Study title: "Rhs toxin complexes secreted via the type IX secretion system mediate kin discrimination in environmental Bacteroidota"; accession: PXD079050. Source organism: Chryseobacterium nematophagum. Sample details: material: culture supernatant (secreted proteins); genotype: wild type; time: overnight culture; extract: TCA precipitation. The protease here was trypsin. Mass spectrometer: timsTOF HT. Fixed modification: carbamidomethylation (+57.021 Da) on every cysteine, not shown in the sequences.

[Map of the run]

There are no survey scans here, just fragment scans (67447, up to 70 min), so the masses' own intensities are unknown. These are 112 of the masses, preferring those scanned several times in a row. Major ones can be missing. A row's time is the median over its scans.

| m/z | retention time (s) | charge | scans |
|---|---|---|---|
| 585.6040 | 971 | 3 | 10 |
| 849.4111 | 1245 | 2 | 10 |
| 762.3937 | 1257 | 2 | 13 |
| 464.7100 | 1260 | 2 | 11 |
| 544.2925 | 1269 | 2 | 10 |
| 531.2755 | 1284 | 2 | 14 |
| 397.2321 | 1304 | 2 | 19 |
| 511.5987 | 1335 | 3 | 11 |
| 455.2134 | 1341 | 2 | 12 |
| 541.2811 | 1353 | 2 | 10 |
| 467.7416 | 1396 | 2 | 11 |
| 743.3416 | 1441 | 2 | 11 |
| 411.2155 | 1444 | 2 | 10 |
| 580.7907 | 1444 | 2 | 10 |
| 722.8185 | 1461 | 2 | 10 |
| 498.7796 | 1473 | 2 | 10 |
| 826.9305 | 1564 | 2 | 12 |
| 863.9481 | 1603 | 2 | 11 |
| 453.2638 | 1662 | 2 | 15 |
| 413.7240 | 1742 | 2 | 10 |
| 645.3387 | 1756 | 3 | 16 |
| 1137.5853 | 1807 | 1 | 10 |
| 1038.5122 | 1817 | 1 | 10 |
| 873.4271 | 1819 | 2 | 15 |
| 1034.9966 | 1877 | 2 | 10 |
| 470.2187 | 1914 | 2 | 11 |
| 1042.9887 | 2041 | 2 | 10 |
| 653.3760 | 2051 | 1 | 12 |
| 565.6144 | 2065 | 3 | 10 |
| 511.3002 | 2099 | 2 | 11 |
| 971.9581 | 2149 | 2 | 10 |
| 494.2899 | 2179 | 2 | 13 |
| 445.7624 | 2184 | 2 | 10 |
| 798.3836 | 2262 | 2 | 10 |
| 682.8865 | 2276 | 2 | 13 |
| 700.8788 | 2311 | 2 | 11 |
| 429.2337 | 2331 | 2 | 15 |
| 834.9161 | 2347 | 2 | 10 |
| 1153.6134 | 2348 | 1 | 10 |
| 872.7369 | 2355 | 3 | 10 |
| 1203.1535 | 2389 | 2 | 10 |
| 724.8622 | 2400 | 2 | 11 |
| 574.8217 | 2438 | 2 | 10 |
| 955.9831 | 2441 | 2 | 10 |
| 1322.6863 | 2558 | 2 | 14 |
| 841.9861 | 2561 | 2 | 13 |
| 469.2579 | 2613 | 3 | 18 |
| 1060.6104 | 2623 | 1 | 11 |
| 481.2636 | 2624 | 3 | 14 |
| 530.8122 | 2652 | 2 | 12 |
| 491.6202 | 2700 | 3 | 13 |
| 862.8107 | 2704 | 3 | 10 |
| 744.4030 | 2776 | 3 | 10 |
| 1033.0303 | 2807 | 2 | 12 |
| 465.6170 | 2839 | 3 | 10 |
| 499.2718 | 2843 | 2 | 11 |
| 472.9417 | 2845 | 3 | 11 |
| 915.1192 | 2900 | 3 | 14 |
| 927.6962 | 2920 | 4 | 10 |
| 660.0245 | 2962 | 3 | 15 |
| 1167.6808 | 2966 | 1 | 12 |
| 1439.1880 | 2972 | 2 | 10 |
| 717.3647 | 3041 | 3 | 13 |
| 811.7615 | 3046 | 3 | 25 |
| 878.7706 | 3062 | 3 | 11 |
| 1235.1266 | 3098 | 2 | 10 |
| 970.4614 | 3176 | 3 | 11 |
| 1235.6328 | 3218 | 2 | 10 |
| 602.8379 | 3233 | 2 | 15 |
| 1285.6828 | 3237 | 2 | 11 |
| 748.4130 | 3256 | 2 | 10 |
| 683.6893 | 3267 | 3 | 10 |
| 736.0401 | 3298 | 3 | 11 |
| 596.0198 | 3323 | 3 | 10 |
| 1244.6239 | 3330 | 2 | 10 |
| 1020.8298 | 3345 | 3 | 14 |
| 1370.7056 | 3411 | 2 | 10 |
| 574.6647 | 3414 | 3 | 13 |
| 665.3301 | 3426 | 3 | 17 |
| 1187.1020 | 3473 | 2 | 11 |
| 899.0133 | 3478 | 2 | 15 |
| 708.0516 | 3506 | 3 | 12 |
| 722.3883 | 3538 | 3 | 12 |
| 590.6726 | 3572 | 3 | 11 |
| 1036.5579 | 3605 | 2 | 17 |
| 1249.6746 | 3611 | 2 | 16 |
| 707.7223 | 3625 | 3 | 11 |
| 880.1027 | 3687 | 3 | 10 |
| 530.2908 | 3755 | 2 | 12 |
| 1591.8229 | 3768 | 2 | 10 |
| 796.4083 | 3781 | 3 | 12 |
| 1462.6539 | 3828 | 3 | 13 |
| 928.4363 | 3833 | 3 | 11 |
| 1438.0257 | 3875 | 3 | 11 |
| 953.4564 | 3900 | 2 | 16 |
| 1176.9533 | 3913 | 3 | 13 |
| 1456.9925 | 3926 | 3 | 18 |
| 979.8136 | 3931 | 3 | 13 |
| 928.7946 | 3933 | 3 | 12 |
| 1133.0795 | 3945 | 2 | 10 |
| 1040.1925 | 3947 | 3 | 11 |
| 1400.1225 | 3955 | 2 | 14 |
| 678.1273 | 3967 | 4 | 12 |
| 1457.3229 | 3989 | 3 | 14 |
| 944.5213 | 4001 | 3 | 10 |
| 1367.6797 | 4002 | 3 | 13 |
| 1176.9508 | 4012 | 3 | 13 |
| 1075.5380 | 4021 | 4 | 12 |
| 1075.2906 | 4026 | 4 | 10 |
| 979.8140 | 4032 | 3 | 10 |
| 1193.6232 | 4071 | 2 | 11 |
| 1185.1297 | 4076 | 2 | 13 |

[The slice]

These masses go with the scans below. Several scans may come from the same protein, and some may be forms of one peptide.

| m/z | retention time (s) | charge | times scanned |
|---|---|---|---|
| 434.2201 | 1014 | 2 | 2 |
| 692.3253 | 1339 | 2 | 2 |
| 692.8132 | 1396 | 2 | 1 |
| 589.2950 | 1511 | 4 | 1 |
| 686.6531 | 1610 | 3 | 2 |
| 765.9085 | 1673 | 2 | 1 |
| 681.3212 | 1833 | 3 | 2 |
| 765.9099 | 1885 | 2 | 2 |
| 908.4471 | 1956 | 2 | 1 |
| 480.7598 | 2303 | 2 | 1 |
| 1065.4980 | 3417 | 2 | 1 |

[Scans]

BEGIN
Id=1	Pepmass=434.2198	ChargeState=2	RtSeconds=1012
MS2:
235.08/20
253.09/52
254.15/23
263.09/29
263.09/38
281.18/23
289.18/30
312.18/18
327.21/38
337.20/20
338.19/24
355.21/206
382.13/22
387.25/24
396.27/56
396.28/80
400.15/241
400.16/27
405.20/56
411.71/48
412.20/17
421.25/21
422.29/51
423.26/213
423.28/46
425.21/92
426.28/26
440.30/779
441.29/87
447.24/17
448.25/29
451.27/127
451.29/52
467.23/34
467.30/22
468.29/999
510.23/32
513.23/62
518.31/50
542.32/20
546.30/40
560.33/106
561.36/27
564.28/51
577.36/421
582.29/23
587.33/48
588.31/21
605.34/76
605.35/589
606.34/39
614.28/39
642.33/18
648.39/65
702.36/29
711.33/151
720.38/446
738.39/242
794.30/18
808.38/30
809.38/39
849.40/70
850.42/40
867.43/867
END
What it could be:
#1 RPTIHDE | 0.99
Ion assignments: internal HD at 253.09; y2 at 263.09; a3 at 327.21; b3-H2O at 337.20; b3-NH3 at 338.19; b3 at 355.21; y3-H2O at 382.13; y3 at 400.15; parent-H2O^2 at 425.21; a4 at 440.30; b4-NH3 at 451.27; internal TIHD at 467.23; b4 at 468.29; y4 at 513.23; internal PTIHD at 564.28; a5 at 577.36; b5 at 605.35; y5 at 614.28; b6-H2O at 702.36; y6 at 711.33; b6 at 720.38; parent at 867.43

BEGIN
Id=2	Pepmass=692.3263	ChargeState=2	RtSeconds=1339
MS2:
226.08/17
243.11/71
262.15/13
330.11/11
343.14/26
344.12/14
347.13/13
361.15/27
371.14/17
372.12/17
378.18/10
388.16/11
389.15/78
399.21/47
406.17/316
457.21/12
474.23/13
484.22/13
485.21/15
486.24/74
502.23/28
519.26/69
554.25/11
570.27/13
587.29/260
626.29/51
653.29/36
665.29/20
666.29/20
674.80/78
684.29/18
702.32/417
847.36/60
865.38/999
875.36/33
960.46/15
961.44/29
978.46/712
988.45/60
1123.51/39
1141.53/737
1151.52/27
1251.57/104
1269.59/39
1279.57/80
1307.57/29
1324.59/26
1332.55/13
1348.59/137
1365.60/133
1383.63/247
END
What it could be:
#1 NQYLYDTSHSR | 0.99
Ion assignments: b2-NH3 at 226.08; b2 at 243.11; y2 at 262.15; a3 at 378.18; b3-H2O at 388.16; b3-NH3 at 389.15; y3 at 399.21; b3 at 406.17; y4 at 486.24; b4-NH3 at 502.23; b4 at 519.26; y5-NH3 at 570.27; y5 at 587.29; y10-H2O^2 at 626.29; b5-NH3 at 665.29; y6 at 702.32; y7-H2O at 847.36; y7 at 865.38; y8-H2O at 960.46; y8-NH3 at 961.44; y8 at 978.46; y9 at 1141.53; y10-H2O at 1251.57; y10 at 1269.59; parent at 1383.63

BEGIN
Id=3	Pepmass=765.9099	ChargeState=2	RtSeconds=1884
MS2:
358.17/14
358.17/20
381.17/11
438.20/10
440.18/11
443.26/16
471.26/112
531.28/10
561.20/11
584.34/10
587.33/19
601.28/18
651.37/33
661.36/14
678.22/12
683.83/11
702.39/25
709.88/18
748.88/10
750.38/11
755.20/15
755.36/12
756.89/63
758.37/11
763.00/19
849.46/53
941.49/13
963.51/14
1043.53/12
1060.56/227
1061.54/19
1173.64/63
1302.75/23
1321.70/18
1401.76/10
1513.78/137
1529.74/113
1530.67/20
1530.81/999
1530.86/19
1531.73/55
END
What it could be:
#1 NDKLPNFLNDKGR | 0.99
Ion assignments: b3 at 358.17; internal NDK at 358.17; a4 at 443.26; b4 at 471.26; y10^2 at 587.33; y11^2 at 651.37; y6 at 702.39; parent-H2O^2 at 756.89; y7 at 849.46; y8 at 963.51; y9-NH3 at 1043.53; y9 at 1060.56; y10 at 1173.64; parent at 1530.81

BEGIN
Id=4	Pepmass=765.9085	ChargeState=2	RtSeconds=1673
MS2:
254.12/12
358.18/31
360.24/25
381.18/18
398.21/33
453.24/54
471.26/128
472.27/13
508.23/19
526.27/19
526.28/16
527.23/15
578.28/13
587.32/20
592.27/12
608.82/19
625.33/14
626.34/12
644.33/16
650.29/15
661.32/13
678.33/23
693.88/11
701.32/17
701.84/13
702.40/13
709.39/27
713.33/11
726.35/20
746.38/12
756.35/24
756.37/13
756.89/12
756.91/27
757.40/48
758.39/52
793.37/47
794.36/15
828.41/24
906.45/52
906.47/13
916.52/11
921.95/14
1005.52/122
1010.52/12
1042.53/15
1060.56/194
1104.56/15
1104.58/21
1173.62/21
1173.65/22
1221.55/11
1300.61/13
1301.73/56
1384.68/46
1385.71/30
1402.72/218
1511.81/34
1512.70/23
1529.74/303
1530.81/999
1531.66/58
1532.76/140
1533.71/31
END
The same precursor as scan 3, but 4 min earlier. The peaks in common include that scan's b3, b4, y6, y9, y10 and y10^2.
What it could be:
#1 NDKLPNFLNDKGR | 0.90
Ion assignments: b3 at 358.18; y3 at 360.24; b4-H2O at 453.24; b4 at 471.26; y10^2 at 587.32; y6 at 702.40; parent-H2O^2 at 756.89; parent-NH3^2 at 757.40; y9-H2O at 1042.53; y9 at 1060.56; y10 at 1173.62; y11 at 1301.73; parent at 1530.81

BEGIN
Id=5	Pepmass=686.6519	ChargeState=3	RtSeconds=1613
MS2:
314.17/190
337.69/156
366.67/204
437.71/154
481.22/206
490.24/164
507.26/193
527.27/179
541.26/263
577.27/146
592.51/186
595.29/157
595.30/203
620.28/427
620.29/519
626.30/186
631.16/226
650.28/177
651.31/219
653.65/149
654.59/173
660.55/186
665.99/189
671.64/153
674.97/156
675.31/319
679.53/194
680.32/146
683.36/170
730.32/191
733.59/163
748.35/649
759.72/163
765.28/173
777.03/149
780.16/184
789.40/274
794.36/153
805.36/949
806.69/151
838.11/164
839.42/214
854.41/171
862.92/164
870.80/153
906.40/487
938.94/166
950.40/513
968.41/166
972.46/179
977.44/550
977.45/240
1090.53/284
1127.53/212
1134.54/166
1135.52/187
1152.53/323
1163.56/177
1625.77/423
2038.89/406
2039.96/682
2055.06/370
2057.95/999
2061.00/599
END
What it could be:
#1 EGM[Oxidation]EPVHTAIATGQGCEVR | 0.90
Ion assignments: b10^2 at 541.26; y5 at 620.29; y6-H2O at 730.32; y6 at 748.35; y15-H2O^2 at 789.40; y7 at 805.36; y16-NH3^2 at 854.41; y16^2 at 862.92; y8 at 906.40; b9-H2O at 950.40; b9 at 968.41; y9 at 977.45; y10 at 1090.53; b11-H2O at 1134.54; b11 at 1152.53; parent at 2057.95

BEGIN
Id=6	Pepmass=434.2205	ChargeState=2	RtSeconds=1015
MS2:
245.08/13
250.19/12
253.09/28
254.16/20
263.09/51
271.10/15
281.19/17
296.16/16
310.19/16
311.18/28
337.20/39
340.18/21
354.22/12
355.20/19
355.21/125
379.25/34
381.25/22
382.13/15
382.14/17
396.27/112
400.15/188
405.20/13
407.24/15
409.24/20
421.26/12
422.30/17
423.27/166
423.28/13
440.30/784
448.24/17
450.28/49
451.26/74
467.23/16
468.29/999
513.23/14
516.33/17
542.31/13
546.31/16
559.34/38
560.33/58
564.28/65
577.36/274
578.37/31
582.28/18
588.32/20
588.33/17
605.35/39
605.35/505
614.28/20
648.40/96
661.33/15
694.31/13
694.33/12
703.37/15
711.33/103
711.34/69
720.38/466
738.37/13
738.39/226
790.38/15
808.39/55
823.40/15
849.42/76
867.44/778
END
Same precursor as scan 1 and at about the same time. Shared peaks include scan 1's b4, b5, b6, y2, y3, y4, y5 and y6.
What it could be:
#1 RPTIHDE | 0.99
Ion assignments: y2-H2O at 245.08; b2 at 254.16; y2 at 263.09; b3-H2O at 337.20; b3 at 355.21; y3-H2O at 382.14; y3 at 400.15; a4 at 440.30; b4-H2O at 450.28; b4-NH3 at 451.26; b4 at 468.29; y4 at 513.23; internal PTIHD at 564.28; a5 at 577.36; b5-NH3 at 588.32; b5 at 605.35; y5 at 614.28; y6 at 711.33; b6 at 720.38; parent at 867.44

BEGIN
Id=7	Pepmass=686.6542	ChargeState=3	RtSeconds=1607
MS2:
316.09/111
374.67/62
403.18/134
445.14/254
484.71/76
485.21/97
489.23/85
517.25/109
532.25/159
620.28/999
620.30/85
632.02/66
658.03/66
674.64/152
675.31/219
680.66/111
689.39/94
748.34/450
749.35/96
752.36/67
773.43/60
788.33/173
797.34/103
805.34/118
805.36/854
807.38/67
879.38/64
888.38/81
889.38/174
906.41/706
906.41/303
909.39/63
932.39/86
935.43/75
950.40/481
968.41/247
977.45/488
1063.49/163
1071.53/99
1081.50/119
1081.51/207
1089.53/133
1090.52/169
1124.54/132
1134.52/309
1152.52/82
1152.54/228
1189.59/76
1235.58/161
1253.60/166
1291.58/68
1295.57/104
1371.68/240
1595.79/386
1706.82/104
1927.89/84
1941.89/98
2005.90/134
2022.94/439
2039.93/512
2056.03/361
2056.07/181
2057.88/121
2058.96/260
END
The same precursor as scan 5 and at about the same time. Recurring here: that scan's b9, b11, y5, y6, y7, y8, y9 and y10.
What it could be:
#1 EGM[Oxidation]EPVHTAIATGQGCEVR | 0.90
Ion assignments: b3-H2O at 316.09; y6^2 at 374.67; y7^2 at 403.18; b4-H2O at 445.14; b9^2 at 484.71; y9^2 at 489.23; b10-H2O^2 at 532.25; y5 at 620.28; parent-H2O^3 at 680.66; y6 at 748.34; y7-NH3 at 788.33; y7 at 805.36; b8-H2O at 879.38; y8-H2O at 888.38; y8-NH3 at 889.38; y8 at 906.41; b9-H2O at 950.40; b9 at 968.41; y9 at 977.45; b10-H2O at 1063.49; b10 at 1081.50; y10 at 1090.52; a11 at 1124.54; b11-H2O at 1134.52; b11 at 1152.54; b12-CH4SO at 1189.59; b12-H2O at 1235.58; b12 at 1253.60; y15 at 1595.79; y16-H2O at 1706.82

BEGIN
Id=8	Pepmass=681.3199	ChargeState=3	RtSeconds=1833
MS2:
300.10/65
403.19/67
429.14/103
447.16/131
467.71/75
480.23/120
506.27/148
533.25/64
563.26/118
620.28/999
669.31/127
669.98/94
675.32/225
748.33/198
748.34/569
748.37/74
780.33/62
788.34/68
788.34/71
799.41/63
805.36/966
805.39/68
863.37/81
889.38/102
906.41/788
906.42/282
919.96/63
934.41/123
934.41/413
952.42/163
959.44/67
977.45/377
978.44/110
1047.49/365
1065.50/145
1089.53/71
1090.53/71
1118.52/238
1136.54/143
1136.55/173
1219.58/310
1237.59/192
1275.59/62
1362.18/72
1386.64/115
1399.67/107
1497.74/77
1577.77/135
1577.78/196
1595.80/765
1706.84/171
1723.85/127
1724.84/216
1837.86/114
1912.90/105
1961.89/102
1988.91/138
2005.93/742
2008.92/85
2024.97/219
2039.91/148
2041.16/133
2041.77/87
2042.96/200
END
Compared with scan 5, this peptide measures about 16.00 Da lighter. Shared peaks include that scan's y5, y6, y7, y8, y9 and y10. Shifted by that mass, divided by the ion's charge: scan 5's b9 to 952.42, b10^2 to 533.25, b11 to 1136.54.
What it could be:
#1 EGMEPVHTAIATGQGCEVR | 0.99
Ion assignments: y7^2 at 403.19; b4-H2O at 429.14; b4 at 447.16; b9-H2O^2 at 467.71; y9-H2O^2 at 480.23; internal PVHTA at 506.27; b10^2 at 533.25; y4 at 563.26; y5 at 620.28; parent-H2O^3 at 675.32; y6 at 748.34; b7 at 780.33; y7-NH3 at 788.34; y7 at 805.36; b8-H2O at 863.37; y8-NH3 at 889.38; y8 at 906.41; b9-H2O at 934.41; b18^2 at 934.41; b9 at 952.42; y9-H2O at 959.44; y9 at 977.45; b10-H2O at 1047.49; b10 at 1065.50; y10 at 1090.53; b11-H2O at 1118.52; b11 at 1136.54; b12-H2O at 1219.58; b12 at 1237.59; y13 at 1399.67; y15-H2O at 1577.78; y15 at 1595.80; y16-H2O at 1706.84; y16 at 1724.84; y17-H2O at 1837.86; y18 at 1912.90

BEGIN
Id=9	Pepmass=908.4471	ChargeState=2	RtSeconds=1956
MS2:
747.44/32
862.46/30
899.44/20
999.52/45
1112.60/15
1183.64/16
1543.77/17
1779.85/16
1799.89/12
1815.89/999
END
What it could be:
#1 GTNSSGEAIHDGTTITVR | 0.90
Ion assignments: y7 at 747.44; y8 at 862.46; parent-H2O^2 at 899.44; y9 at 999.52; y10 at 1112.60; y11 at 1183.64; y15 at 1543.77; parent at 1815.89

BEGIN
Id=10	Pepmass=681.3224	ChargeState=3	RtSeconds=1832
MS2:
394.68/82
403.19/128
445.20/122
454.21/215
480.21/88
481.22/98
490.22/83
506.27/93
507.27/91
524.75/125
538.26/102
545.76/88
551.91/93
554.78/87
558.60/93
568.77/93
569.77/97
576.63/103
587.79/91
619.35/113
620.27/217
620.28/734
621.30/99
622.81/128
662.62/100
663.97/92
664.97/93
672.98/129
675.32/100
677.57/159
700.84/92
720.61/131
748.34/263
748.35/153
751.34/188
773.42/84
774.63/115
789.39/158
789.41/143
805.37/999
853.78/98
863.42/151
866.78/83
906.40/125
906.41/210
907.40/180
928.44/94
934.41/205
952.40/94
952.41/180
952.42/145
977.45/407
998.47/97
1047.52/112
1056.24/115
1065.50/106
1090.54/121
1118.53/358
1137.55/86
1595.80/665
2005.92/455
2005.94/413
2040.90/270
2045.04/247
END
The same precursor as scan 8 and at about the same time. Recurring here: scan 8's y5, y6, y7, y7^2, y8, y9, y10 and y15.
What it could be:
#1 EGMEPVHTAIATGQGCEVR | 0.99
Ion assignments: y7-NH3^2 at 394.68; y7^2 at 403.19; y8-NH3^2 at 445.20; internal PVHTA at 506.27; y10^2 at 545.76; b11^2 at 568.77; internal PVHTAI at 619.35; y5 at 620.28; y12-H2O^2 at 622.81; parent-H2O^3 at 675.32; y6 at 748.34; y15-H2O^2 at 789.39; y7 at 805.37; y8 at 906.41; y17^2 at 928.44; b18^2 at 934.41; b9 at 952.42; y9 at 977.45; b10 at 1065.50; y10 at 1090.54; b11-H2O at 1118.53; y15 at 1595.80

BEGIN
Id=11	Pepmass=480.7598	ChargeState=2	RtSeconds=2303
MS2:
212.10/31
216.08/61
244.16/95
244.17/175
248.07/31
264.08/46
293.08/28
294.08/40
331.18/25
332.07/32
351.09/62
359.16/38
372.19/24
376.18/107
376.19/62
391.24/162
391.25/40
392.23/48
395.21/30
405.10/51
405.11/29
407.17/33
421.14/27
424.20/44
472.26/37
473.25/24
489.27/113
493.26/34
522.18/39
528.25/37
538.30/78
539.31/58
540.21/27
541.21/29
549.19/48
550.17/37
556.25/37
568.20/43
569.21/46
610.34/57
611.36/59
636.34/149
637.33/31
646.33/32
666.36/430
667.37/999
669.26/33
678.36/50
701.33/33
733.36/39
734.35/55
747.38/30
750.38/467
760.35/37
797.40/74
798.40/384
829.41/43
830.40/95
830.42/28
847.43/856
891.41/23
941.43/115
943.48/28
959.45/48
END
What it could be:
#1 LPNFLNDK | 0.99
Ion assignments: y3 at 376.18; b4 at 472.26; y4 at 489.27; y5 at 636.34; internal PNFLND at 701.33; y6-NH3 at 733.36; y6 at 750.38; y7-NH3 at 830.40; y7 at 847.43

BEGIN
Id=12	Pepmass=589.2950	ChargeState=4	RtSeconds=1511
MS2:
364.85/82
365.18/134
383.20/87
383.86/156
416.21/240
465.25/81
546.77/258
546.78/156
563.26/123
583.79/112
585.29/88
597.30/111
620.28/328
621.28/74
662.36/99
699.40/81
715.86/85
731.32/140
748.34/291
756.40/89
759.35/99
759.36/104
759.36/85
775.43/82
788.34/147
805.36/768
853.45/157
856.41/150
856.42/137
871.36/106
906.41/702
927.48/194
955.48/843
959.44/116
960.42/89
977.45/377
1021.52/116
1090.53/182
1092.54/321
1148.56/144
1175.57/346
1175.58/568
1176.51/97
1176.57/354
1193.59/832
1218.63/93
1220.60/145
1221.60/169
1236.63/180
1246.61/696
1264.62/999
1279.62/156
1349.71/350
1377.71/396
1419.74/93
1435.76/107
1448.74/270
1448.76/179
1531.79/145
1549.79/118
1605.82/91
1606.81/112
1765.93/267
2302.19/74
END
Compared with scan 10, this peptide measures about 312.21 Da heavier. Recurring here: that scan's y5, y6, y7, y8, y9 and y10. Shifted by that mass: that scan's b9 to 1264.62 (b11 here), b10 to 1377.71 (b12 here).
What it could be:
#1 RREGMEPVHTAIATGQGCEVR | 0.99
Ion assignments: b9^3 at 364.85; b9^2 at 546.77; y4 at 563.26; b10^2 at 597.30; y5 at 620.28; b13-H2O^2 at 715.86; y6-NH3 at 731.32; y6 at 748.34; b6 at 759.36; y7-NH3 at 788.34; y7 at 805.36; b7 at 856.41; y8 at 906.41; a8 at 927.48; b8 at 955.48; y9-H2O at 959.44; y9-NH3 at 960.42; y9 at 977.45; y10 at 1090.53; b9 at 1092.54; b10-H2O at 1175.57; b10-NH3 at 1176.57; b10 at 1193.59; a11 at 1236.63; b11-H2O at 1246.61; b11 at 1264.62; a12 at 1349.71; b12 at 1377.71; b13 at 1448.74; b14-H2O at 1531.79; b14 at 1549.79; b15 at 1606.81

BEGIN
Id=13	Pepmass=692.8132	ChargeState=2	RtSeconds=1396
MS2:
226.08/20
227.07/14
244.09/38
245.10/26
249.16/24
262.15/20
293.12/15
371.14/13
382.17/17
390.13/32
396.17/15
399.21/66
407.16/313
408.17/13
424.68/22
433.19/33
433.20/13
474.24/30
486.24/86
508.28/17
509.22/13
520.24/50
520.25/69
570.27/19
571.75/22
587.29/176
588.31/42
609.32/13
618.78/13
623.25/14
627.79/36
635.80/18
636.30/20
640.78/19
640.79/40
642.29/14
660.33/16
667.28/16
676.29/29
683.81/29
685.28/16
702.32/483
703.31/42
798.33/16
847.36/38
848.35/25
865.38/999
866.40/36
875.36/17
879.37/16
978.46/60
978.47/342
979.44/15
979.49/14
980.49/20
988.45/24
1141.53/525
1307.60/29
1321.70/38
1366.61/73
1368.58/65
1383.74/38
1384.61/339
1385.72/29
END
Against scan 2, the neutral mass is about 0.97 Da heavier. Recurring here: scan 2's y2, y3, y4, y5, y6, y7, y8 and y9. Moved by the same mass: scan 2's b2 to 244.09, b3 to 407.16, b4 to 520.24.
What it could be:
#1 NQ[Deamidated]YLYDTSHSR | 0.75
#2 N[Deamidated]QYLYDTSHSR | 0.25
Localization is not certain.
Ion assignments for the first candidate: b2-H2O at 226.08; b2 at 244.09; y2 at 262.15; b3-NH3 at 390.13; y3 at 399.21; b3 at 407.16; y7-NH3^2 at 424.68; y7^2 at 433.19; y4 at 486.24; b4 at 520.24; y5-NH3 at 570.27; y5 at 587.29; parent-H2O^2 at 683.81; y6 at 702.32; b6 at 798.33; y7-H2O at 847.36; y7-NH3 at 848.35; y7 at 865.38; y8 at 978.46; y9 at 1141.53; parent at 1384.61

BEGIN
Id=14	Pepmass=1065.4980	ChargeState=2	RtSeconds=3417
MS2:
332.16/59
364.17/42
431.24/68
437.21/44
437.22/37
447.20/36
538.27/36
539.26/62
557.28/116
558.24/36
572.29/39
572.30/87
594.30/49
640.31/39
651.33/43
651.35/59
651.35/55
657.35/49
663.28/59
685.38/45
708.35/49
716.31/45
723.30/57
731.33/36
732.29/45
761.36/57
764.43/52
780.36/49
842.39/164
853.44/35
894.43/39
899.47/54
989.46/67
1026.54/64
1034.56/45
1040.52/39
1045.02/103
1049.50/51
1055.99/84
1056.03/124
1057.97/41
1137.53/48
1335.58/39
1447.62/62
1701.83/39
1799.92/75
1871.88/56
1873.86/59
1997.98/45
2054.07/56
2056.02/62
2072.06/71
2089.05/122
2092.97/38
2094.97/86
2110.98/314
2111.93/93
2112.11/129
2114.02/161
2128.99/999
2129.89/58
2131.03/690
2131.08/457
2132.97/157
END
What it could be:
#1 AWNGTSDFNTGDVIIFSER at M+1 | 0.55
#2 AWNGTSDFN[Deamidated]TGDVIIFSER | 0.10
#3 AWN[Deamidated]GTSDFNTGDVIIFSER | 0.05
The extra dalton could be deamidation or an isotope peak.
Ion assignments for the first candidate: y4 at 538.27; y5 at 651.35; b7 at 732.29; y6 at 764.43; y15-NH3^2 at 842.39; parent-H2O^2 at 1055.99; y17 at 1871.88; parent at 2128.99

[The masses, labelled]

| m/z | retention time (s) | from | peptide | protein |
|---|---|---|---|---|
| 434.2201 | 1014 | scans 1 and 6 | RPTIHDE | CHAP domain-containing protein (A0A3M7L8V7) |
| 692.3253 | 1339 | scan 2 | NQYLYDTSHSR | CHAP domain-containing protein (A0A3M7L8V7) |
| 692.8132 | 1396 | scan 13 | NQ[Deamidated]YLYDTSHSR (site uncertain) | CHAP domain-containing protein (A0A3M7L8V7) |
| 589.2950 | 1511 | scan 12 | RREGMEPVHTAIATGQGCEVR | CHAP domain-containing protein (A0A3M7L8V7) |
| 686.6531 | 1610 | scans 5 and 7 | EGM[Oxidation]EPVHTAIATGQGCEVR | CHAP domain-containing protein (A0A3M7L8V7) |
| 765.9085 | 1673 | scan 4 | NDKLPNFLNDKGR | CHAP domain-containing protein (A0A3M7L8V7) |
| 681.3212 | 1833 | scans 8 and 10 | EGMEPVHTAIATGQGCEVR | CHAP domain-containing protein (A0A3M7L8V7) |
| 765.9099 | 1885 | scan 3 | NDKLPNFLNDKGR | CHAP domain-containing protein (A0A3M7L8V7) |
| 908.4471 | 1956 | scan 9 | GTNSSGEAIHDGTTITVR | CHAP domain-containing protein (A0A3M7L8V7) |
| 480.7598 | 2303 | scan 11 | LPNFLNDK | CHAP domain-containing protein (A0A3M7L8V7) |
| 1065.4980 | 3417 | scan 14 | AWNGTSDFNTGDVIIFSER at M+1 (uncertain) | CHAP domain-containing protein (A0A3M7L8V7), if the peptide is right |

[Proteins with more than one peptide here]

- Scans 1, 2, 3, 4, 5, 6, 7, 8, 9, 10, 11, 12 and 13: 7 peptides of CHAP domain-containing protein (D1632_15870, A0A3M7L8V7). These scans cover residues 48-60, 116-126, 146-166, 188-205 and 211-217 of its 219 residues. Scan 14 may belong here too.